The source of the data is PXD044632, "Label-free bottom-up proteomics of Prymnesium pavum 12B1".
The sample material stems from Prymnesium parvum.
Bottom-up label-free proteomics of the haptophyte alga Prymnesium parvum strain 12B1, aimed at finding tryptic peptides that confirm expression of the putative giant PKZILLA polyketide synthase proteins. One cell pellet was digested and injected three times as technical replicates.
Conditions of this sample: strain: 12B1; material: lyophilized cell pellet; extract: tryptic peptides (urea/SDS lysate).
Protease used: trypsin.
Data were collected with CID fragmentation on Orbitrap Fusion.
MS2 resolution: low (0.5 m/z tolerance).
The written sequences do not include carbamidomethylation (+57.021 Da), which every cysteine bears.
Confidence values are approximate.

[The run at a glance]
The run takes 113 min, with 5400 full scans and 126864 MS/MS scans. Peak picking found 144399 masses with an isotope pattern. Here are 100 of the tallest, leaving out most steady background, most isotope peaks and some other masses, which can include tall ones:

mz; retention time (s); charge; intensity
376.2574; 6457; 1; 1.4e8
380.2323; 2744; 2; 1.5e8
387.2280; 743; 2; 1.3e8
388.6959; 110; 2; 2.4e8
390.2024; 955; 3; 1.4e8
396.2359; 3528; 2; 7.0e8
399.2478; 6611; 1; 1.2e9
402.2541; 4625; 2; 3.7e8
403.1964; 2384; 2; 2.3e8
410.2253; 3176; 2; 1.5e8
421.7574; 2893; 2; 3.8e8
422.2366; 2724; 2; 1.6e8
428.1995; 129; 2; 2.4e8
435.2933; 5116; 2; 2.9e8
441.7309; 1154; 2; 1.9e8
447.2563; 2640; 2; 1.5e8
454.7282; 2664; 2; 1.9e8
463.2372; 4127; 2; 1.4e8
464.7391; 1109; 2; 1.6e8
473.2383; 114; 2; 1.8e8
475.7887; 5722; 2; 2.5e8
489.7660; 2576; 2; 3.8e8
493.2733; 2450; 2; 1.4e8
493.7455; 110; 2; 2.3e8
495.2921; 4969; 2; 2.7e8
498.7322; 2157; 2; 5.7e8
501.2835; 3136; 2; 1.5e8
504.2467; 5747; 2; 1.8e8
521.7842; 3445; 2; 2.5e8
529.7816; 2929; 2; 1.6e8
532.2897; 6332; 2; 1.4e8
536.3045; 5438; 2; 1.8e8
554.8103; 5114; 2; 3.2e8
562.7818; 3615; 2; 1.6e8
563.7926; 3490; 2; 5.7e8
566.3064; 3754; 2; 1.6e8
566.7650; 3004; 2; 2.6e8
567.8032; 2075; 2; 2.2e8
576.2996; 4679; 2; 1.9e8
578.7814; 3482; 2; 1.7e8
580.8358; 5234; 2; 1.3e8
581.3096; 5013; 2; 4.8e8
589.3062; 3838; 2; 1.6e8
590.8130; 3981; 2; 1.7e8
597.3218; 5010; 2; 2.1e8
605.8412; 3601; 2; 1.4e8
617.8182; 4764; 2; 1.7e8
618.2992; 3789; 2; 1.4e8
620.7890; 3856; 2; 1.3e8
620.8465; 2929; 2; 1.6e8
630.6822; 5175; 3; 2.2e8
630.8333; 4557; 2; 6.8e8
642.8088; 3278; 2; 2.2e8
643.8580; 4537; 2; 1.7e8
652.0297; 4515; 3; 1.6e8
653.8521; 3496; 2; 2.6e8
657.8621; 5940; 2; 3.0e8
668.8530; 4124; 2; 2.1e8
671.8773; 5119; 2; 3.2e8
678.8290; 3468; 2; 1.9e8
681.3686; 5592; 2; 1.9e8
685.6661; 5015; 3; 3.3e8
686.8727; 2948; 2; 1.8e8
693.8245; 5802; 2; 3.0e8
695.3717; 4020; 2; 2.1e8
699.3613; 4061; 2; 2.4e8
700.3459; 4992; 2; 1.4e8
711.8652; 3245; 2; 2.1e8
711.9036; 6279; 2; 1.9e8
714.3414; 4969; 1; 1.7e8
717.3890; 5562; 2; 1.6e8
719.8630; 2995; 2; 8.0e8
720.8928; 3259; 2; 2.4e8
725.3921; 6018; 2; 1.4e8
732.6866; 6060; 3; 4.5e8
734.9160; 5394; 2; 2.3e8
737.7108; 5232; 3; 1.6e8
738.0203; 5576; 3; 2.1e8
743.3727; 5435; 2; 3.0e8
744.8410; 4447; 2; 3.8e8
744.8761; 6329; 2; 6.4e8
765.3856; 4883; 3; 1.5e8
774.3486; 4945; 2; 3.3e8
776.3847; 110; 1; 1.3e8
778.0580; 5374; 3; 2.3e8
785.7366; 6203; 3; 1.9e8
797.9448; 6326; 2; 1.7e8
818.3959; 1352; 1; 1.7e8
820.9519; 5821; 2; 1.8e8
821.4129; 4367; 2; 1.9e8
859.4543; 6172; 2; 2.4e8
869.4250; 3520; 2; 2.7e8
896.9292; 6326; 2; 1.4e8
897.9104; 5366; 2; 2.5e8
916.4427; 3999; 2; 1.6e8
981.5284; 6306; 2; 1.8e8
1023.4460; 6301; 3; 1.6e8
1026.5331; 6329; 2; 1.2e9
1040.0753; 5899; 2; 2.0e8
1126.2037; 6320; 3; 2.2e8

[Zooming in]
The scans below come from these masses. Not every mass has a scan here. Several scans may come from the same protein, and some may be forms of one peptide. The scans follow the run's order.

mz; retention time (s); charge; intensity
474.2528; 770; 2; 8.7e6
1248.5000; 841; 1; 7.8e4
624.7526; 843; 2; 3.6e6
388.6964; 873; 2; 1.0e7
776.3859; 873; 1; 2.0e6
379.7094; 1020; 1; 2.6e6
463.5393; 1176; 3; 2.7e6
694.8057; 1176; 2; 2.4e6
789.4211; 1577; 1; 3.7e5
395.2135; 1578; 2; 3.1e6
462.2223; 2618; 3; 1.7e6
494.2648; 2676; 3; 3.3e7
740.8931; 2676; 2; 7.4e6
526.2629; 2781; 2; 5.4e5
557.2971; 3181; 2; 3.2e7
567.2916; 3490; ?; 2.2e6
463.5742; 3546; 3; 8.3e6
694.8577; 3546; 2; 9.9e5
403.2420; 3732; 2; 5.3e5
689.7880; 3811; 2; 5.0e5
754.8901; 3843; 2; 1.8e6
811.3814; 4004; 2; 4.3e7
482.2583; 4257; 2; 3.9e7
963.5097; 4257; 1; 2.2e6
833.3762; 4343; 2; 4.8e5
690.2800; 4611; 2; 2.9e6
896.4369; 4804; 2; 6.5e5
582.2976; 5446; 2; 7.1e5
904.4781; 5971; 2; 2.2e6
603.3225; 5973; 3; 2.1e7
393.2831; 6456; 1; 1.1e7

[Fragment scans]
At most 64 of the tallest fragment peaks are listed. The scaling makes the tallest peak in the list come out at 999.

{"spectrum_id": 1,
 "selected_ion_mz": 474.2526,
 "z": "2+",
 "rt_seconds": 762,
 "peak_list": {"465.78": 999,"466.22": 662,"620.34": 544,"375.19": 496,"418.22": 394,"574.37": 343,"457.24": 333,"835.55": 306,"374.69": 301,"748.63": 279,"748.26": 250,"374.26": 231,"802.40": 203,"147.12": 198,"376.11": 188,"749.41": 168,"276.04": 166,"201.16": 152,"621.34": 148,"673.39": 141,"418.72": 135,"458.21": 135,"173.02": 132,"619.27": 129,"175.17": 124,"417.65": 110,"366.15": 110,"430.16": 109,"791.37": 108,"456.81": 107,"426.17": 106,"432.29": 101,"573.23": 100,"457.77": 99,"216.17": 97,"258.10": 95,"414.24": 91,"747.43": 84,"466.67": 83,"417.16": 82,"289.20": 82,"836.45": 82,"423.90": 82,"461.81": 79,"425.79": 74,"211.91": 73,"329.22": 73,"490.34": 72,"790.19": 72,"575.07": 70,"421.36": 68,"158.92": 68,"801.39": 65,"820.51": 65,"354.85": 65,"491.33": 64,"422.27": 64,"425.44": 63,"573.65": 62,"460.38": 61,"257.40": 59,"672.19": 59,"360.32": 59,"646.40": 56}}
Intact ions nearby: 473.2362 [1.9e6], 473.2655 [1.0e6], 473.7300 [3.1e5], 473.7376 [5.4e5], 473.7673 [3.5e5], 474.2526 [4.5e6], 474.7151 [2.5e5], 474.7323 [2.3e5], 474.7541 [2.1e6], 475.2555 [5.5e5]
Peak labels:
* 147.12 = y1
* 173.02 = a2
* 201.16 = b2
* 258.10 = y2-H2O
* 276.04 = y2
* 329.22 = b3
* 374.69 = y6++
* 375.19 = y3
* 417.65 = y7++
* 466.22 = precursor-NH3++
* 490.34 = y4
* 573.23 = b5
* 619.27 = y5
* 672.19 = b6
* 747.43 = y6
* 801.39 = b7
Proposed sequence: LSKEDVEK, very high
Protein: Heat shock protein 70 (AB1Y20_016190, A0AB34IEN1)

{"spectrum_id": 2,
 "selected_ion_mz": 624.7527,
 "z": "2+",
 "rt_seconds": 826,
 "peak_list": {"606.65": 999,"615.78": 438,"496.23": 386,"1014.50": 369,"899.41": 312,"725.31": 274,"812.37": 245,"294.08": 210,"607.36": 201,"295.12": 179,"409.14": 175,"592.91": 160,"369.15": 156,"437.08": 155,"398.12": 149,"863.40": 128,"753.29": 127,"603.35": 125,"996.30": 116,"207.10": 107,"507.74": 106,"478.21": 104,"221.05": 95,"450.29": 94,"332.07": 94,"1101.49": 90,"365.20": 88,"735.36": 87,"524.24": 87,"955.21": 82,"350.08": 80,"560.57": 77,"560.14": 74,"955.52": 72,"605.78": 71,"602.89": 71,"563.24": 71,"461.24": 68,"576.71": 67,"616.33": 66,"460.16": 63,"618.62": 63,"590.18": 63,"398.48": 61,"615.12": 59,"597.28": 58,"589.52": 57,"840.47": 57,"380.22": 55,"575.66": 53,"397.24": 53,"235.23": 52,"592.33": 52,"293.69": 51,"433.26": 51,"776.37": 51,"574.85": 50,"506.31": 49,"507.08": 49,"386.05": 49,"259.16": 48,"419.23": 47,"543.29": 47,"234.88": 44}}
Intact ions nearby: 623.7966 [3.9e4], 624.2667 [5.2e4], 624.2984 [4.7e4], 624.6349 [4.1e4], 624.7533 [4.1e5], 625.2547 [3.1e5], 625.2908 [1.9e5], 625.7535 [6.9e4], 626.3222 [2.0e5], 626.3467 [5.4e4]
Peak labels:
* 207.10 = a2
* 235.23 = b2
* 294.08 = y2
* 332.07 = b3-H2O
* 350.08 = b3
* 409.14 = y3
* 419.23 = b4-H2O
* 437.08 = b4
* 450.29 = y8++
* 478.21 = y4-H2O
* 496.23 = y4
* 506.31 = b5-H2O
* 507.74 = y9++
* 524.24 = b5
* 597.28 = a6
* 615.78 = precursor-H2O++
* 725.31 = y6
* 735.36 = b7-H2O
* 753.29 = b7
* 812.37 = y7
* 840.47 = b8
* 899.41 = y8
* 955.21 = b9
* 996.30 = y9-H2O
* 1014.50 = y9
* 1101.49 = y10
Proposed sequence: FSDSSTQSDM[+15.9949]K, very high
Protein: Heat shock protein 70 (AB1Y20_016190, A0AB34IEN1)

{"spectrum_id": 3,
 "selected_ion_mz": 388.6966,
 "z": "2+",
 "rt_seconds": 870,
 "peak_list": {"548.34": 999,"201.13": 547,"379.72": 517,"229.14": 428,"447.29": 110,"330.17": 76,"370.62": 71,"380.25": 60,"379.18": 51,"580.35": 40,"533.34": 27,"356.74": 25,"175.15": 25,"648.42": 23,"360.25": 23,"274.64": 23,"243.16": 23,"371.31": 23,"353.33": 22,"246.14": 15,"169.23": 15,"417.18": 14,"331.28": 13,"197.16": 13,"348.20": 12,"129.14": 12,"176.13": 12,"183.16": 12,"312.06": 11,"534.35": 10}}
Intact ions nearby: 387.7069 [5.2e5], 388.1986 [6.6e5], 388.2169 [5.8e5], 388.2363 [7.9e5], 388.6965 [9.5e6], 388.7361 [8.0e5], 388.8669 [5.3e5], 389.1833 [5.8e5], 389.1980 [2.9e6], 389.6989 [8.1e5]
Peak labels:
* 175.15 = y1
* 201.13 = a2
* 229.14 = b2
* 246.14 = y2
* 274.64 = y5++
* 330.17 = b3
* 360.25 = y3
* 379.72 = precursor-H2O++
* 417.18 = b4
* 447.29 = y4
* 548.34 = y5
Proposed sequence: DITSNAR, very high
Protein: Heat shock protein 70 (AB1Y20_016190, A0AB34IEN1)

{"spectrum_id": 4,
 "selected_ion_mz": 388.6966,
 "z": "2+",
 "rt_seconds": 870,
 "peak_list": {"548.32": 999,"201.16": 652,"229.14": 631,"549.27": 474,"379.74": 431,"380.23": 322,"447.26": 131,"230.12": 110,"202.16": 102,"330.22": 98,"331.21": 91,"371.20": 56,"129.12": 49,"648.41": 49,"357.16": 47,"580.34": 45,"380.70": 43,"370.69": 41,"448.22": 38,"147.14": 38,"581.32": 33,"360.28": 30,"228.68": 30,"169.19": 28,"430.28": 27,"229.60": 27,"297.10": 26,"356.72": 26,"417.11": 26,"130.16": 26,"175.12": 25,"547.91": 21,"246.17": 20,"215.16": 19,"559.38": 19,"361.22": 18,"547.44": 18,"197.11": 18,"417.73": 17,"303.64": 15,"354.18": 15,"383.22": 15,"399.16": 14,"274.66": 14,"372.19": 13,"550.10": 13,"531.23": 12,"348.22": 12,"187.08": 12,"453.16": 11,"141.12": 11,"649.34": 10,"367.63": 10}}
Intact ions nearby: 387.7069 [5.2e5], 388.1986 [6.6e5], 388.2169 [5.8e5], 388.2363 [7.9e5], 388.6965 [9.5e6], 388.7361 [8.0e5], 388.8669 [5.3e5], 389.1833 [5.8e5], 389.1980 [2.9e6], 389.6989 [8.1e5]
Same precursor as scan 3 and at about the same time. The peaks in common include that scan's b2, b3, b4, y1, y2, y3, y4 and y5.
Peak labels:
* 175.12 = y1
* 201.16 = a2
* 229.14 = b2
* 246.17 = y2
* 330.22 = b3
* 360.28 = y3
* 379.74 = precursor-H2O++
* 417.11 = b4
* 430.28 = y4-NH3
* 447.26 = y4
* 448.22 = y4 iso1
* 548.32 = y5
* 549.27 = y5 iso1
Proposed sequence: DITSNAR, very high
Protein: Heat shock protein 70 (AB1Y20_016190, A0AB34IEN1)

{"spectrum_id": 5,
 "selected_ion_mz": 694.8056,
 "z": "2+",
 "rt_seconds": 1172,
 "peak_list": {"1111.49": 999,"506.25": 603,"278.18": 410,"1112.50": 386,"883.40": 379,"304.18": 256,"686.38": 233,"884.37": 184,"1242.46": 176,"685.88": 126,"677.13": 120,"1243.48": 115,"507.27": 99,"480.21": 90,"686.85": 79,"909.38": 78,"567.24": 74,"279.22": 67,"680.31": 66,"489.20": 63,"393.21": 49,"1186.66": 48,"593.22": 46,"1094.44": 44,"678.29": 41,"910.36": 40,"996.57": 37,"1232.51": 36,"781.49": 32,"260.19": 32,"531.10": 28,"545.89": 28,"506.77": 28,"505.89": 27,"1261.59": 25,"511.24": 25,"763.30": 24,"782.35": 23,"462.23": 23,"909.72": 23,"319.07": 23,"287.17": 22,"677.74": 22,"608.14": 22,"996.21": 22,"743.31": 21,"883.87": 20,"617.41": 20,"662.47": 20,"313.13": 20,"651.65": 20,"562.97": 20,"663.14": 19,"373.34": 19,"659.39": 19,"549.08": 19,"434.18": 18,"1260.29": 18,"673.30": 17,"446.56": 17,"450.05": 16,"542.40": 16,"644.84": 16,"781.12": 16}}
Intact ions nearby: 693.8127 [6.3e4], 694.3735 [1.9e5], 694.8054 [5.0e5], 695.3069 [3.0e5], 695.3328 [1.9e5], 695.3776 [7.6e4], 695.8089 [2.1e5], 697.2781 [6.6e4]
Peak labels:
* 260.19 = y2-H2O
* 278.18 = y2
* 287.17 = b2-NH3
* 304.18 = b2
* 393.21 = y3
* 462.23 = y4-H2O
* 480.21 = y4
* 489.20 = b4-NH3
* 506.25 = b4
* 593.22 = b5
* 680.31 = b6
* 685.88 = precursor-H2O++
* 763.30 = b7-H2O
* 781.49 = b7
* 883.40 = y8
* 909.38 = b8
* 996.57 = b9
* 1094.44 = b10-NH3
* 1111.49 = b10
* 1112.50 = b10 iso1
* 1232.51 = y11
* 1242.46 = b11
* 1243.48 = b11 iso1
Proposed sequence: RFSDSSTQSDMK, very high
Protein: Heat shock protein 70 (AB1Y20_016190, A0AB34IEN1)

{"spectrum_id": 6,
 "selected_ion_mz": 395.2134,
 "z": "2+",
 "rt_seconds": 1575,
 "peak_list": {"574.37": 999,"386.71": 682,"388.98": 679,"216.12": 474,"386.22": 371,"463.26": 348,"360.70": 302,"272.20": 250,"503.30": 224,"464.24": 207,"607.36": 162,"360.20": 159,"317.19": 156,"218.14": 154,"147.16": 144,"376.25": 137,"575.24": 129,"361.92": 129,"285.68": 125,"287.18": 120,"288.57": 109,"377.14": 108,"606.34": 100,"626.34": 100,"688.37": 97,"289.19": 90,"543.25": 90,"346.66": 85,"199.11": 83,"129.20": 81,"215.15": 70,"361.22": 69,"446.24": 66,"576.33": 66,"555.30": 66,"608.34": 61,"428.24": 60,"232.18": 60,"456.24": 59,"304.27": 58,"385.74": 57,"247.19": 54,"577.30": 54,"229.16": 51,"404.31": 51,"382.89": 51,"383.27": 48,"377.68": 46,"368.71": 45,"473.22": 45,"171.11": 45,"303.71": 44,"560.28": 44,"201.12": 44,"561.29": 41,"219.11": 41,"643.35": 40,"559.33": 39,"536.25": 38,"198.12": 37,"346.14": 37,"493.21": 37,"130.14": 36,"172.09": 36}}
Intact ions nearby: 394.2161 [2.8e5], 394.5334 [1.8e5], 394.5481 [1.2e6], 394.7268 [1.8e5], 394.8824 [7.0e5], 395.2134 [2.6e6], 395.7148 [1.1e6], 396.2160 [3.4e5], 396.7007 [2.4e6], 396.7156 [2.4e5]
Peak labels:
* 129.20 = y1-H2O
* 147.16 = y1
* 198.12 = b2-H2O
* 199.11 = b2-NH3
* 201.12 = y2-NH3
* 216.12 = b2
* 218.14 = y2
* 287.18 = b3
* 317.19 = y3
* 386.71 = precursor-H2O++
* 456.24 = b4-NH3
* 473.22 = b4
* 503.30 = y4
* 555.30 = b5-NH3
* 574.37 = y5
* 575.24 = y5 iso1
* 626.34 = b6-NH3
* 643.35 = b6
* 688.37 = y6
Proposed sequence: TNAWVAK, very high
Protein: CobW C-terminal domain-containing protein (AB1Y20_004920, A0AB34IY23)

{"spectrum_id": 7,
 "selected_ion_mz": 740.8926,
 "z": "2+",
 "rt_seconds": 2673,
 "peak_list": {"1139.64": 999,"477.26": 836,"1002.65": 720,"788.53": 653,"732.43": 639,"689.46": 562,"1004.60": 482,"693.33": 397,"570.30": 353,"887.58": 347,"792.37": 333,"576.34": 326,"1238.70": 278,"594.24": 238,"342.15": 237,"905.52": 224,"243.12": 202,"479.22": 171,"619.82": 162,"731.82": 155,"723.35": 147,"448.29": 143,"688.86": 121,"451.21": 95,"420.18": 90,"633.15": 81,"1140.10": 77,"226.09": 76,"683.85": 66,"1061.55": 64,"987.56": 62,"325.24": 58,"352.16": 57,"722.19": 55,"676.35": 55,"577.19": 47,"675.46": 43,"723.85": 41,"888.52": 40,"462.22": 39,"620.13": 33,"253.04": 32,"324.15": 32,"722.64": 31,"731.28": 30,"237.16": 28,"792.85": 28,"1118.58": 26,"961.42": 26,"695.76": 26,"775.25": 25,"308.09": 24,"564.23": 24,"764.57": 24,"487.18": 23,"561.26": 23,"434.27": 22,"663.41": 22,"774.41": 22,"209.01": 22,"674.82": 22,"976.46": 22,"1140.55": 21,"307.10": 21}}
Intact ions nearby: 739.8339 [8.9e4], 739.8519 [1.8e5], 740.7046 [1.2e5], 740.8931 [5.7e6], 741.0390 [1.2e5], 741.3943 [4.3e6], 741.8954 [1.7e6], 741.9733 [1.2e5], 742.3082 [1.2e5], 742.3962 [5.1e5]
Peak labels:
* 226.09 = b2-NH3
* 243.12 = b2
* 324.15 = b3-H2O
* 325.24 = b3-NH3
* 342.15 = b3
* 420.18 = y4
* 451.21 = a4
* 462.22 = b4-NH3
* 477.26 = y5
* 479.22 = b4
* 570.30 = y11++
* 576.34 = y6
* 594.24 = b5
* 619.82 = y12++
* 676.35 = b6-NH3
* 683.85 = y13++
* 689.46 = y7
* 693.33 = b6
* 731.82 = precursor-H2O++
* 774.41 = b7-H2O
* 788.53 = y8
* 792.37 = b7
* 887.58 = y9
* 905.52 = b8
* 987.56 = b9-NH3
* 1002.65 = y10
* 1004.60 = b9
* 1061.55 = b10
* 1118.58 = b11
* 1139.64 = y11
* 1238.70 = y12
Proposed sequence: NQVHDVVLVGGSTR, very high
Protein: Heat shock protein 70 (AB1Y20_016190, A0AB34IEN1)

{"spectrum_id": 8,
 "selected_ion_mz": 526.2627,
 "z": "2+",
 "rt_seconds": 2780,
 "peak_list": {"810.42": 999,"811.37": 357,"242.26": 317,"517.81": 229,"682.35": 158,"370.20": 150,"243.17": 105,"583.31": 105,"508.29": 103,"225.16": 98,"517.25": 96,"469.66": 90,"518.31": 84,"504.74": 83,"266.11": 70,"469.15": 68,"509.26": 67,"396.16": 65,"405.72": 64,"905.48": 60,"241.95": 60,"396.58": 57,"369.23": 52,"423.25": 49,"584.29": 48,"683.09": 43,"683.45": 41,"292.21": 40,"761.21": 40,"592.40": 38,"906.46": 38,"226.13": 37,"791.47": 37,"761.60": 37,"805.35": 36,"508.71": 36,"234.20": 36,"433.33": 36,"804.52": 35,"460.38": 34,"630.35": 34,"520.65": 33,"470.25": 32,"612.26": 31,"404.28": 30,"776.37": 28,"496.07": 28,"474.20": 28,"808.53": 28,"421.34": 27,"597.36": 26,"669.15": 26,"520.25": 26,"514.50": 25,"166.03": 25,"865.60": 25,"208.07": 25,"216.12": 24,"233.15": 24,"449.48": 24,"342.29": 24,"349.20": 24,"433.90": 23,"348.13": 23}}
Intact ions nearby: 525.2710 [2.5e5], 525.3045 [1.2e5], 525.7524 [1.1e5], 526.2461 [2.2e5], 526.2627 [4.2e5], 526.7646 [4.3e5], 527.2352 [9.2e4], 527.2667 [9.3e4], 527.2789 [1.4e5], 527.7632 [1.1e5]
Peak labels:
* 225.16 = b2-NH3
* 242.26 = b2
* 342.29 = a3
* 370.20 = b3
* 423.25 = y3
* 469.66 = y7++
* 517.25 = precursor-H2O++
* 583.31 = y4
* 584.29 = y4 iso1
* 612.26 = b5-NH3
* 682.35 = y5
* 776.37 = b6
* 810.42 = y6
* 811.37 = y6 iso1
* 905.48 = b7
* 906.46 = b7 iso1
Proposed sequence: IQQVCFEK, very high
Protein: NAD(P)-binding domain-containing protein (AB1Y20_003706, A0AB34J5E6)

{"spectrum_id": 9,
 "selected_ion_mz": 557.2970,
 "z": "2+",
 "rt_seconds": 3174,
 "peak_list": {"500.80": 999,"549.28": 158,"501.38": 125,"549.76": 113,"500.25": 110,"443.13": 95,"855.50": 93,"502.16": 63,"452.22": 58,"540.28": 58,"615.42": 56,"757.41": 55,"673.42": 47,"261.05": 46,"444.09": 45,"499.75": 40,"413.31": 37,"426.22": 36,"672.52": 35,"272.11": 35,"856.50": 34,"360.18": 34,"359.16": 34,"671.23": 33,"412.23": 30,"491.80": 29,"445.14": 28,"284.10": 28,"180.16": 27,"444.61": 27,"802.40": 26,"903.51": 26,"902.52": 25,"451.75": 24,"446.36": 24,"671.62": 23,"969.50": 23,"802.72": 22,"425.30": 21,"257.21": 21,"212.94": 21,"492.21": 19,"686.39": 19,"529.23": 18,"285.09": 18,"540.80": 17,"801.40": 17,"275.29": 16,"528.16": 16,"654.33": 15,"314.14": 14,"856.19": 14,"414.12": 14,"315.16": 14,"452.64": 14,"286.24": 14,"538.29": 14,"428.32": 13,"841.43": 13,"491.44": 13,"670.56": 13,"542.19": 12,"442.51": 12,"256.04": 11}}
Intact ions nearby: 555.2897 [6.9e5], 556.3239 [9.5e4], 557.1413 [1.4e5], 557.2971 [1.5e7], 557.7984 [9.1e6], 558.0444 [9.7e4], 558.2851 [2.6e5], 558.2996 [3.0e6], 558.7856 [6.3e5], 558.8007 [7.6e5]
Peak labels: nothing assigned
Proposed sequence: no peptide assigned

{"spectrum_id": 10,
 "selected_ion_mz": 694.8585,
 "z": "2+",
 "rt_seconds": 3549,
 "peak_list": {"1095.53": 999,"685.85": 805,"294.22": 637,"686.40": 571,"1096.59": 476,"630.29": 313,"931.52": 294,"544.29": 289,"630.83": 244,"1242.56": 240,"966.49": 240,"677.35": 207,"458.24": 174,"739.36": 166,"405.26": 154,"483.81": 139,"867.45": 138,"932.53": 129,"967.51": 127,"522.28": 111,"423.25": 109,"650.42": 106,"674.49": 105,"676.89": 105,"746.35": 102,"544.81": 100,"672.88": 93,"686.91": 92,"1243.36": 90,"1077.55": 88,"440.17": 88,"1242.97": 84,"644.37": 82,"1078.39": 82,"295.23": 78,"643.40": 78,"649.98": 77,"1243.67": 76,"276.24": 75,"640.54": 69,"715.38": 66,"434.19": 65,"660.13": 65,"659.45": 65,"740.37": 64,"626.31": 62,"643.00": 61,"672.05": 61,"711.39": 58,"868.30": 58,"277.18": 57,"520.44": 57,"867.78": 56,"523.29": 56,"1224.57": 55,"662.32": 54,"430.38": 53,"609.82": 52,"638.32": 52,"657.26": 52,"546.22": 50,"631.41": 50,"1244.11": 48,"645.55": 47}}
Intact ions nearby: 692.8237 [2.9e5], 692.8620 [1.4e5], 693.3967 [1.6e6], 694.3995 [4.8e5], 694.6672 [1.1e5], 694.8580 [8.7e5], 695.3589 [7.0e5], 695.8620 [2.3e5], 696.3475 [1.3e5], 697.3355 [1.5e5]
Peak labels:
* 276.24 = y2-H2O
* 294.22 = y2
* 405.26 = y3-H2O
* 423.25 = y3
* 440.17 = b4-H2O
* 458.24 = b4
* 483.81 = b9++
* 522.28 = y4
* 544.29 = y9++
* 626.31 = b6
* 630.29 = y11++
* 650.42 = y5
* 685.85 = precursor-H2O++
* 711.39 = a7
* 739.36 = b7
* 740.37 = b7 iso1
* 746.35 = y6-NH3
* 867.45 = b8
* 931.52 = y8
* 932.53 = y8 iso1
* 966.49 = b9
* 967.51 = b9 iso1
* 1077.55 = b10-H2O
* 1095.53 = b10
* 1096.59 = b10 iso1
* 1224.57 = b11-H2O
* 1242.56 = b11
Proposed sequence: EGDRPAIQVEFK, very high
Protein: Heat shock protein 70 (AB1Y20_016190, A0AB34IEN1)

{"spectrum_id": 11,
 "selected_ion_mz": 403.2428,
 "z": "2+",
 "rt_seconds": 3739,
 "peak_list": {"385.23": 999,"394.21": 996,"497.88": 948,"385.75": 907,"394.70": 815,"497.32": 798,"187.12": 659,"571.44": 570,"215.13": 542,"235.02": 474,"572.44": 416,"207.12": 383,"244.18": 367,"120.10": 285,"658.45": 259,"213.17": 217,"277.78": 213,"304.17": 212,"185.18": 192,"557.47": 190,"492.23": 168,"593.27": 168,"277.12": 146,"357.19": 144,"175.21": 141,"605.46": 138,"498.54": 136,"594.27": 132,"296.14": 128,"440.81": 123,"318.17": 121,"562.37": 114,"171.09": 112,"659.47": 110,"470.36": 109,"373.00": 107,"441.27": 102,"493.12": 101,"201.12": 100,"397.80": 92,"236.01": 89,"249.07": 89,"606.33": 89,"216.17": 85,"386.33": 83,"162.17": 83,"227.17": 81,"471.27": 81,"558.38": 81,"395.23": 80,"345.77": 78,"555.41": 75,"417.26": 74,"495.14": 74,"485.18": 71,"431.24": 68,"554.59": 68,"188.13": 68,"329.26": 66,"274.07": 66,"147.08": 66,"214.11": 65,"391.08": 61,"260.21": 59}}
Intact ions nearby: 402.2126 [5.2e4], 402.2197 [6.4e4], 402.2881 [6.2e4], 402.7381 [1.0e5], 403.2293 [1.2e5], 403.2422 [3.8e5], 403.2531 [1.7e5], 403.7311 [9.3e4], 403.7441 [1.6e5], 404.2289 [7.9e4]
Peak labels:
* 147.08 = y1
* 207.12 = a2
* 227.17 = y2-NH3
* 235.02 = b2
* 244.18 = y2
* 318.17 = b3-H2O
* 357.19 = y3
* 394.21 = precursor-H2O++
* 431.24 = b4-H2O
* 470.36 = y4
* 562.37 = b5
* 571.44 = y5
* 658.45 = y6
Proposed sequence: FSTLLPK, very high
Protein: NAD(P)-binding domain-containing protein (AB1Y20_003706, A0AB34J5E6)

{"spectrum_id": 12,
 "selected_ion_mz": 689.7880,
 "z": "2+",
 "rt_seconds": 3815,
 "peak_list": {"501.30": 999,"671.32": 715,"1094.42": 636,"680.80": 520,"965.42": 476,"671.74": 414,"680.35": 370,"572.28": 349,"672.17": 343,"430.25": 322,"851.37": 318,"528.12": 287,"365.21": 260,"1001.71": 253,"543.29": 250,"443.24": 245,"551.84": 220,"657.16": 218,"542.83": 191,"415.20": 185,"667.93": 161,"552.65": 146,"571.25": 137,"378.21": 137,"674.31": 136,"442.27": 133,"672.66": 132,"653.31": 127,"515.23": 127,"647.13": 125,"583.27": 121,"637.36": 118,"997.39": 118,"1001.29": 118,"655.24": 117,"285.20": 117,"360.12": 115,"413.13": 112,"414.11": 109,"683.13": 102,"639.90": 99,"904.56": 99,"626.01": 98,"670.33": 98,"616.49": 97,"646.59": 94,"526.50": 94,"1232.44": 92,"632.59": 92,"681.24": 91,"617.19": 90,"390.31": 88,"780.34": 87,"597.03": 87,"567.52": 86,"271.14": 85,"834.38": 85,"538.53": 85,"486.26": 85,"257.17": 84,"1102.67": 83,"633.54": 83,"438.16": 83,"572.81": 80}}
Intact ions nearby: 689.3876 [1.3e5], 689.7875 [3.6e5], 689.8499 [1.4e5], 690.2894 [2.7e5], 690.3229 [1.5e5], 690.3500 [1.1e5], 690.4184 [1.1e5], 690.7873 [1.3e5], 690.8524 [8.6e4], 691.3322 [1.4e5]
Peak labels:
* 257.17 = a3
* 285.20 = b3
* 365.21 = y3
* 528.12 = y4 or b5
* 670.33 = y5-H2O
* 671.32 = y5-NH3
* 674.31 = b6-NH3
* 680.80 = precursor-H2O++
* 834.38 = y6-NH3 or b7-NH3
* 851.37 = y6
* 965.42 = y7
* 997.39 = b8-NH3
* 1094.42 = y8
* 1232.44 = b10
Proposed sequence: NGLENYCYSMK, very high
Protein: Heat shock protein 70 (AB1Y20_016190, A0AB34IEN1)

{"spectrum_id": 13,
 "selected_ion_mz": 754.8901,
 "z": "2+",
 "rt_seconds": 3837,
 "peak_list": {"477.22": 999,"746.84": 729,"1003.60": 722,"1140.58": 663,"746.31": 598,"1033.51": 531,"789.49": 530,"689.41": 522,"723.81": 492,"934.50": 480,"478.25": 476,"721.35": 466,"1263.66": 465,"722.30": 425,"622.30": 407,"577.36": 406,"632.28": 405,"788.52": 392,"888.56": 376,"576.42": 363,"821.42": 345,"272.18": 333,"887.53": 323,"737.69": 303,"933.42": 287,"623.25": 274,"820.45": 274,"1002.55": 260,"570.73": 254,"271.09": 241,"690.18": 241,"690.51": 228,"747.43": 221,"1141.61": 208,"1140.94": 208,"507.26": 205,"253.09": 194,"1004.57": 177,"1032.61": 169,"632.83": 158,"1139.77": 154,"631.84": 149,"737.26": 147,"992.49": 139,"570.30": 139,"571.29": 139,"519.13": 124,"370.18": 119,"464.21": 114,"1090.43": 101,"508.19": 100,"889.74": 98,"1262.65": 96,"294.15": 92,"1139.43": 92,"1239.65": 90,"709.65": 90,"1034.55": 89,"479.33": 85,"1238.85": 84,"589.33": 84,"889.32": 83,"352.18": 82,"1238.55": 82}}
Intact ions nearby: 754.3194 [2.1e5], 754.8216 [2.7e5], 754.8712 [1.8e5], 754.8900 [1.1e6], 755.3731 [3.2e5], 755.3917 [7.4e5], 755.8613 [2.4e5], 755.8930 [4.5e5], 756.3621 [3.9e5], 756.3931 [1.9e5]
Relative to scan 7, the neutral mass is about 27.99 Da heavier. Recurring here: scan 7's y6, y7, y8, y9, y10, y11, y11++ and y12. Shifted by that mass: that scan's b2 to 271.09, b3 to 370.18, b4 to 507.26, b5 to 622.30, b6 to 721.35.
Peak labels:
* 253.09 = b2-H2O
* 271.09 = b2
* 352.18 = b3-H2O
* 370.18 = b3
* 477.22 = y5
* 507.26 = b4
* 570.30 = y11++
* 576.42 = y6
* 622.30 = b5
* 689.41 = y7
* 721.35 = b6
* 788.52 = y8
* 820.45 = b7
* 887.53 = y9
* 933.42 = b8
* 1002.55 = y10
* 1032.61 = b9
* 1139.77 = y11
* 1238.85 = y12
Proposed sequence: [+27.9949]-NQVHDVVLVGGSTR, moderate
Protein: Heat shock protein 70 (AB1Y20_016190, A0AB34IEN1), if the peptide is right

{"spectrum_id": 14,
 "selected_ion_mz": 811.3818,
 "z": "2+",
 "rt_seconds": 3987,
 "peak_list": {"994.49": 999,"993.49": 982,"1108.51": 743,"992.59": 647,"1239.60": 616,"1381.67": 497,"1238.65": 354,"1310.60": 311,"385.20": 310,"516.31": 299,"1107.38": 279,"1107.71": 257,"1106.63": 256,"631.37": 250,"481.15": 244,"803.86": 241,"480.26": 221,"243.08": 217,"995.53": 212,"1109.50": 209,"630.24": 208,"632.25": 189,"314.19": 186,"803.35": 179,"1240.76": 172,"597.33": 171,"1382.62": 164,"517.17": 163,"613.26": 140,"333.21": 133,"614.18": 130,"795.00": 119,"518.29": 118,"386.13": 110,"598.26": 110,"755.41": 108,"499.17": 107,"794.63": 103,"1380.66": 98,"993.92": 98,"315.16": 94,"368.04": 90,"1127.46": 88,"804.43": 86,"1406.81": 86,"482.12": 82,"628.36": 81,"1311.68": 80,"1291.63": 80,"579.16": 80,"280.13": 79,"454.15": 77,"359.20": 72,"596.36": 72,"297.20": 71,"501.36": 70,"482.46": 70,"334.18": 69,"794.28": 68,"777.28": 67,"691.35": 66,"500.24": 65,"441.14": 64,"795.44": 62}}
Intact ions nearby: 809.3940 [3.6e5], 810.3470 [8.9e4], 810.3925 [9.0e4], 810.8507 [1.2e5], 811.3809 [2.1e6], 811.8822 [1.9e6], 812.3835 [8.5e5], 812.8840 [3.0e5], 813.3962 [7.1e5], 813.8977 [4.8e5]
Peak labels:
* 243.08 = b2
* 297.20 = b3-NH3
* 314.19 = b3
* 333.21 = y3
* 368.04 = b4-NH3
* 385.20 = b4
* 386.13 = b4 iso1
* 480.26 = y4
* 499.17 = b5-NH3
* 516.31 = b5
* 579.16 = y5
* 613.26 = b6-NH3
* 630.24 = b6
* 777.28 = y7-NH3
* 794.63 = y7
* 992.59 = y9
* 1106.63 = y10
* 1291.63 = y12-NH3
Proposed sequence: NQAAMNPTNTVFDAK, very high
Protein: Heat shock protein 70 (AB1Y20_016190, A0AB34IEN1)

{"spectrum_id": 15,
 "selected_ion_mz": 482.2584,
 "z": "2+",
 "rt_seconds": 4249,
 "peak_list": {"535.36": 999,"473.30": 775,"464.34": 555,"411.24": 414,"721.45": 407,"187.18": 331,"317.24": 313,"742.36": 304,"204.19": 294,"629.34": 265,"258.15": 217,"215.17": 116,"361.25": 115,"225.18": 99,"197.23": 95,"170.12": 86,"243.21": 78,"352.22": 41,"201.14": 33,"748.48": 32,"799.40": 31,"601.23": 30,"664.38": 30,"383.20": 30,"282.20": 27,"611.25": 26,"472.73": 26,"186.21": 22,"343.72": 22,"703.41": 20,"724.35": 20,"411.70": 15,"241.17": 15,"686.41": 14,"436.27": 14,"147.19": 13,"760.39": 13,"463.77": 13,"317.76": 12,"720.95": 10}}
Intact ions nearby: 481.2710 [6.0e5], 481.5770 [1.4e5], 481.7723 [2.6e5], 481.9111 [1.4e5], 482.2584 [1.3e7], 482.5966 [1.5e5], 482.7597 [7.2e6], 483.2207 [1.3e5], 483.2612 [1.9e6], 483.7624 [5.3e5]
Peak labels:
* 147.19 = y1
* 186.21 = y2-H2O
* 187.18 = y2-NH3
* 204.19 = y2
* 215.17 = a2
* 225.18 = b2-H2O
* 243.21 = b2
* 282.20 = b3-H2O
* 317.24 = y3
* 352.22 = y7-H2O++
* 361.25 = y7++
* 411.24 = b4-H2O
* 464.34 = y4
* 473.30 = precursor-H2O++
* 535.36 = y5
* 629.34 = b6-H2O
* 664.38 = y6
* 703.41 = y7-H2O
* 721.45 = y7
* 742.36 = b7-H2O
* 760.39 = b7
* 799.40 = b8-H2O
Proposed sequence: EIGEAFLGK, very high
Protein: Heat shock protein 70 (AB1Y20_016190, A0AB34IEN1)

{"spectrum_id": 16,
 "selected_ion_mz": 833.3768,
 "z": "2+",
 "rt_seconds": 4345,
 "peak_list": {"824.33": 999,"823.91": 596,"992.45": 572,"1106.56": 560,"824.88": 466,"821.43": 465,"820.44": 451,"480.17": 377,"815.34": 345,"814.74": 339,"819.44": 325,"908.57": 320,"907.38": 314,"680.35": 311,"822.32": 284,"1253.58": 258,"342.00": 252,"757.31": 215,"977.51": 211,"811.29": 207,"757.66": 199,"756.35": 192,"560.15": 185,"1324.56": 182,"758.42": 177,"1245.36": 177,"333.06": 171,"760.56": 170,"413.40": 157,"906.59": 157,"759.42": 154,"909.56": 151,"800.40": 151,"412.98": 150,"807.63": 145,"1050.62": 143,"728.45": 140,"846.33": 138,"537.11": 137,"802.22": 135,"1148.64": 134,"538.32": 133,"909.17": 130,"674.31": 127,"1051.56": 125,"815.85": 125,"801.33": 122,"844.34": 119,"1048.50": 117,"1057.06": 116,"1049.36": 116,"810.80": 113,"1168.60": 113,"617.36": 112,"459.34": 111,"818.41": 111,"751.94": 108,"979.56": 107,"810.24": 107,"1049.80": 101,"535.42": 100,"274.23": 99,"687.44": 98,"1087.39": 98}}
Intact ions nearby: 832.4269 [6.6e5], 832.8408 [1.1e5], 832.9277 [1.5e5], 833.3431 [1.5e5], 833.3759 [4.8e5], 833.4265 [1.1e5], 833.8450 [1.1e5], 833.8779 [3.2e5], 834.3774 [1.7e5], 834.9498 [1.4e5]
Relative to scan 14, the neutral mass is about 43.99 Da heavier. Recurring here: that scan's y3, y4, y9 and y10. Moved by the same mass: that scan's b5 to 560.15, b6 to 674.31.
Peak labels:
* 333.06 = y3
* 342.00 = b3
* 412.98 = b4
* 480.17 = y4
* 560.15 = b5
* 674.31 = b6
* 680.35 = y6
* 824.33 = precursor-H2O++
* 844.34 = a8
* 992.45 = y9
* 1087.39 = b10
* 1106.56 = y10
* 1253.58 = y11
* 1324.56 = y12
Proposed sequence: [+27.9949]-NQAAM[+15.9949]NPTNTVFDAK, high
Protein: Heat shock protein 70 (AB1Y20_016190, A0AB34IEN1)

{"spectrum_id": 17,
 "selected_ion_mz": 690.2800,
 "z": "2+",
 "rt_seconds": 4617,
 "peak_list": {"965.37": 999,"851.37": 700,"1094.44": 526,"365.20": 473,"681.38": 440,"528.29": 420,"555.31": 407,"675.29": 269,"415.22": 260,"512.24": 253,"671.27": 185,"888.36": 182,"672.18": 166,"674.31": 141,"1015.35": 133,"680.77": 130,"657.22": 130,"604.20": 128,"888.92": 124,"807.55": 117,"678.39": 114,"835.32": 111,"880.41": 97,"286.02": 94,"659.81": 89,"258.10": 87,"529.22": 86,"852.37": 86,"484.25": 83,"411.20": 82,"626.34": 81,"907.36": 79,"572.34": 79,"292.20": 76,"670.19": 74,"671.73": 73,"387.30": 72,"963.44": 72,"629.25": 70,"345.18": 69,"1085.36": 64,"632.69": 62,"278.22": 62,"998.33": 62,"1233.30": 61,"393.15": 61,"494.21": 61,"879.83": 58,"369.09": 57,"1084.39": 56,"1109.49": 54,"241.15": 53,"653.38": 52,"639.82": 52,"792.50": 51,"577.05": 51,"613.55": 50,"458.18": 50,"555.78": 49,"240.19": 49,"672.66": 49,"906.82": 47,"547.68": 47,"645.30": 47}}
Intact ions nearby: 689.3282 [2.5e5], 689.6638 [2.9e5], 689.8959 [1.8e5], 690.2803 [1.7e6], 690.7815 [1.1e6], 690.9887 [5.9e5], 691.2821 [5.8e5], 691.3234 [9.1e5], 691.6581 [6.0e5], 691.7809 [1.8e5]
Against scan 12, this peptide measures about 0.98 Da heavier. Shared peaks include scan 12's y3, y6, y7 and y8.
Peak labels:
* 258.10 = a3
* 278.22 = y2
* 286.02 = b3
* 365.20 = y3
* 387.30 = a4
* 415.22 = b4
* 512.24 = b5-NH3
* 528.29 = y4
* 547.68 = y8++
* 604.20 = y9++
* 632.69 = y10++
* 670.19 = y5-H2O
* 671.27 = y5-NH3
* 674.31 = b6-H2O
* 675.29 = b6-NH3
* 681.38 = precursor-H2O++
* 835.32 = b7-NH3
* 851.37 = y6
* 852.37 = b7
* 965.37 = y7
* 998.33 = b8-NH3
* 1015.35 = b8
* 1084.39 = b9-H2O
* 1085.36 = b9-NH3
* 1094.44 = y8
Proposed sequence: N[+0.9840]GLENYCYSMK, very high
Protein: Heat shock protein 70 (AB1Y20_016190, A0AB34IEN1)

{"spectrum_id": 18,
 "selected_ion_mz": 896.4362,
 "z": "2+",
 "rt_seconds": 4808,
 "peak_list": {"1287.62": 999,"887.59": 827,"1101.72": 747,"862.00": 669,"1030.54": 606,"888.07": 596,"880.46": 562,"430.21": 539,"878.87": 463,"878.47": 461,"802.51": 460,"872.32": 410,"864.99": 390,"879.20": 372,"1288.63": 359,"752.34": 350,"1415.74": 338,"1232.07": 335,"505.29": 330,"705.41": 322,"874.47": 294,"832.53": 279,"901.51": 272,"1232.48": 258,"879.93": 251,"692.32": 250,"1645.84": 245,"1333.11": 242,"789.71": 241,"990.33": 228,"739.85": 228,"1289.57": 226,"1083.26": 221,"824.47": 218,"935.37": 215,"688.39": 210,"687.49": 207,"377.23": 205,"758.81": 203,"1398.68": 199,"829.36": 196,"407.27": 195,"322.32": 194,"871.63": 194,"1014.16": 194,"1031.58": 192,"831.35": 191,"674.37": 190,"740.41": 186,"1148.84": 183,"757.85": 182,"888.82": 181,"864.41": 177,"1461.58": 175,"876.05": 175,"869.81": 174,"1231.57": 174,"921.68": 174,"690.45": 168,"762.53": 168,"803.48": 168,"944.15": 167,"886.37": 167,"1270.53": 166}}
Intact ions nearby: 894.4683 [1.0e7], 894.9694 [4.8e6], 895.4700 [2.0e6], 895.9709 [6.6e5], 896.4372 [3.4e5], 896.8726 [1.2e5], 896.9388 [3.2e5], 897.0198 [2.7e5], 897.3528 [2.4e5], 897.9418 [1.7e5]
Peak labels:
* 377.23 = b3
* 505.29 = b4
* 674.37 = b6-NH3
* 687.49 = y6
* 757.85 = y14++
* 802.51 = y7
* 803.48 = y7 iso1
* 874.47 = b8-NH3
* 887.59 = precursor-H2O++
* 901.51 = y8
* 1030.54 = y9
* 1031.58 = y9 iso1
* 1101.72 = y10
* 1287.62 = y12
* 1288.63 = y12 iso1
* 1398.68 = y13-NH3
* 1415.74 = y13
* 1461.58 = b13
* 1645.84 = b15
Proposed sequence: YNVQGEAEVDNLEIAK, very high
Protein: NAD(P)-binding domain-containing protein (AB1Y20_003706, A0AB34J5E6)

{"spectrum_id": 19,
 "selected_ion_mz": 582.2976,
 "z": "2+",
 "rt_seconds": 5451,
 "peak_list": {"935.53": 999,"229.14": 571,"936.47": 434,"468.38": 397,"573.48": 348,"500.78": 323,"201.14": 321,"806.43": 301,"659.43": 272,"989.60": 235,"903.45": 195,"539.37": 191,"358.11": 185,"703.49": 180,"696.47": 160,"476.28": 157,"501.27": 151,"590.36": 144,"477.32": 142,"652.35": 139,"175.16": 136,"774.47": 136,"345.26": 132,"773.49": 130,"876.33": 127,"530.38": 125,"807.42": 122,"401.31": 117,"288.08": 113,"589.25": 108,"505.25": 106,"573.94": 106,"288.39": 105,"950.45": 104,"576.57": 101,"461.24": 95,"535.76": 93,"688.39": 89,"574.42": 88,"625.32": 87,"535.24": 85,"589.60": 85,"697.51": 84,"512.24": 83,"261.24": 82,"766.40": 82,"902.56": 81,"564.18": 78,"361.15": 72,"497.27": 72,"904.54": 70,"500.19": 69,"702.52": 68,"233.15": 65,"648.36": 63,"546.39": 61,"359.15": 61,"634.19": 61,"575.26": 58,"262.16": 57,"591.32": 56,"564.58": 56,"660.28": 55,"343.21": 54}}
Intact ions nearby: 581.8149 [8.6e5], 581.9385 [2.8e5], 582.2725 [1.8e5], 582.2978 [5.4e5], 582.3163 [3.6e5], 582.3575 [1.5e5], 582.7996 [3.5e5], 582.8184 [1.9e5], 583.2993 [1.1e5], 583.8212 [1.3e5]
Peak labels:
* 175.16 = y1
* 201.14 = a2
* 229.14 = b2
* 288.08 = y2
* 358.11 = b3
* 359.15 = b3 iso1
* 401.31 = y3
* 468.38 = y7++
* 505.25 = b4
* 530.38 = y4
* 573.48 = precursor-H2O++
* 634.19 = b5
* 659.43 = y5
* 660.28 = y5 iso1
* 806.43 = y6
* 807.42 = y6 iso1
* 876.33 = b7
* 935.53 = y7
* 936.47 = y7 iso1
* 989.60 = b8
Proposed sequence: VEEFEELLR, very high
Protein: NAD(P)-binding domain-containing protein (AB1Y20_003706, A0AB34J5E6)

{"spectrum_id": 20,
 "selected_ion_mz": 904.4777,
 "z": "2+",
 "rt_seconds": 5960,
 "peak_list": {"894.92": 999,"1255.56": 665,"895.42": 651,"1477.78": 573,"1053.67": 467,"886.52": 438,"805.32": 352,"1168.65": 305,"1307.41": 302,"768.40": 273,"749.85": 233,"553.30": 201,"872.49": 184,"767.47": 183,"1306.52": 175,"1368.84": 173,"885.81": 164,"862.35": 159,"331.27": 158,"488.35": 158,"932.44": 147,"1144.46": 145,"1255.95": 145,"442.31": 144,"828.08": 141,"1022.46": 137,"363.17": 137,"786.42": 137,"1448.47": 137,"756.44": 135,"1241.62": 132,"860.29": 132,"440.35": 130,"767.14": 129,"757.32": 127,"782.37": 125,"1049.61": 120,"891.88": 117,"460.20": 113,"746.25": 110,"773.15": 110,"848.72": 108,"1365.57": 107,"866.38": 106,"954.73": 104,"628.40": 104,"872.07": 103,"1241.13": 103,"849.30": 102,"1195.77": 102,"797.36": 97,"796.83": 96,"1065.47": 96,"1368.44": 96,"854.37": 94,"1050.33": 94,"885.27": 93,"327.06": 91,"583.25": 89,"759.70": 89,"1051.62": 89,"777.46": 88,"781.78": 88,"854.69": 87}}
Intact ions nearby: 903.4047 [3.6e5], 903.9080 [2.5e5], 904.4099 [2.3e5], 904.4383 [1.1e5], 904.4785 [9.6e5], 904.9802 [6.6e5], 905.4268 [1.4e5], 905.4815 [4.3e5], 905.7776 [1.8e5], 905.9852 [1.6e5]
Peak labels:
* 327.06 = b3
* 331.27 = y3
* 440.35 = b4
* 442.31 = y4-H2O
* 460.20 = y4
* 553.30 = b5
* 628.40 = y6-NH3 or y11++
* 759.70 = y7
* 805.32 = y14++
* 895.42 = precursor-H2O++
* 1049.61 = b9
* 1053.67 = y9
* 1168.65 = y10
* 1255.56 = y11
* 1368.84 = y12
* 1477.78 = b13
Proposed sequence: VVQLLSDFFNGKEPSK, very high
Protein: Heat shock protein 70 (AB1Y20_016190, A0AB34IEN1)

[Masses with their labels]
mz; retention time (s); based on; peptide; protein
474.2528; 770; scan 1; LSKEDVEK; Heat shock protein 70 (A0AB34IEN1)
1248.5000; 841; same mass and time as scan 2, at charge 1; FSDSSTQSDM[+15.9949]K; Heat shock protein 70 (A0AB34IEN1)
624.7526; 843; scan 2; FSDSSTQSDM[+15.9949]K; Heat shock protein 70 (A0AB34IEN1)
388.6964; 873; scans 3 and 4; DITSNAR; Heat shock protein 70 (A0AB34IEN1)
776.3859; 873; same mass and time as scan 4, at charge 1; DITSNAR; Heat shock protein 70 (A0AB34IEN1)
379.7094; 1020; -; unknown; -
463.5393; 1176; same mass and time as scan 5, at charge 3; RFSDSSTQSDMK; Heat shock protein 70 (A0AB34IEN1)
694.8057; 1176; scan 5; RFSDSSTQSDMK; Heat shock protein 70 (A0AB34IEN1)
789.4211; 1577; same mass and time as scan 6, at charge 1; TNAWVAK; CobW C-terminal domain-containing protein (A0AB34IY23)
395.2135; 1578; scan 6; TNAWVAK; CobW C-terminal domain-containing protein (A0AB34IY23)
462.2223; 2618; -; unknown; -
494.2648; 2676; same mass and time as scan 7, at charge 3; NQVHDVVLVGGSTR; Heat shock protein 70 (A0AB34IEN1)
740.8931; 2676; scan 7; NQVHDVVLVGGSTR; Heat shock protein 70 (A0AB34IEN1)
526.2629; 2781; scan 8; IQQVCFEK; NAD(P)-binding domain-containing protein (A0AB34J5E6)
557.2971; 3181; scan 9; unknown; -
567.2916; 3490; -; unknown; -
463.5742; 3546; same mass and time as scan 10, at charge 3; EGDRPAIQVEFK; Heat shock protein 70 (A0AB34IEN1)
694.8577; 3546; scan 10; EGDRPAIQVEFK; Heat shock protein 70 (A0AB34IEN1)
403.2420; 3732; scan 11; FSTLLPK; NAD(P)-binding domain-containing protein (A0AB34J5E6)
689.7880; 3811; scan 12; NGLENYCYSMK; Heat shock protein 70 (A0AB34IEN1)
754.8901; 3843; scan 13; [+27.9949]-NQVHDVVLVGGSTR (uncertain); Heat shock protein 70 (A0AB34IEN1), if the peptide is right
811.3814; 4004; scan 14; NQAAMNPTNTVFDAK; Heat shock protein 70 (A0AB34IEN1)
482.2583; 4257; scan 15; EIGEAFLGK; Heat shock protein 70 (A0AB34IEN1)
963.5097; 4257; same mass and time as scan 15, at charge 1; EIGEAFLGK; Heat shock protein 70 (A0AB34IEN1)
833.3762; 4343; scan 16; [+27.9949]-NQAAM[+15.9949]NPTNTVFDAK; Heat shock protein 70 (A0AB34IEN1)
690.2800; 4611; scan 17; N[+0.9840]GLENYCYSMK; Heat shock protein 70 (A0AB34IEN1)
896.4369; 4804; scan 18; YNVQGEAEVDNLEIAK; NAD(P)-binding domain-containing protein (A0AB34J5E6)
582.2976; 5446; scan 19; VEEFEELLR; NAD(P)-binding domain-containing protein (A0AB34J5E6)
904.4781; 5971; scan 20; VVQLLSDFFNGKEPSK; Heat shock protein 70 (A0AB34IEN1)
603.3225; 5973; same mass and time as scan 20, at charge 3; VVQLLSDFFNGKEPSK; Heat shock protein 70 (A0AB34IEN1)
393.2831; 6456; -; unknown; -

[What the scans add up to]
- Scans 1, 2, 3, 4, 5, 7, 10, 12, 14, 15, 16, 17 and 20: 10 peptides of Heat shock protein 70 (AB1Y20_016190, A0AB34IEN1). These scans cover residues 62-76, 82-93, 103-114, 135-143, 258-264, 335-348, 352-367, 516-523 and 546-556 of its 654 residues. Scan 13 may belong here too.
- Scans 8, 11, 18 and 19: 4 peptides of NAD(P)-binding domain-containing protein (AB1Y20_003706, A0AB34J5E6). These scans cover residues 57-65, 174-181, 370-376 and 674-689 of its 790 residues.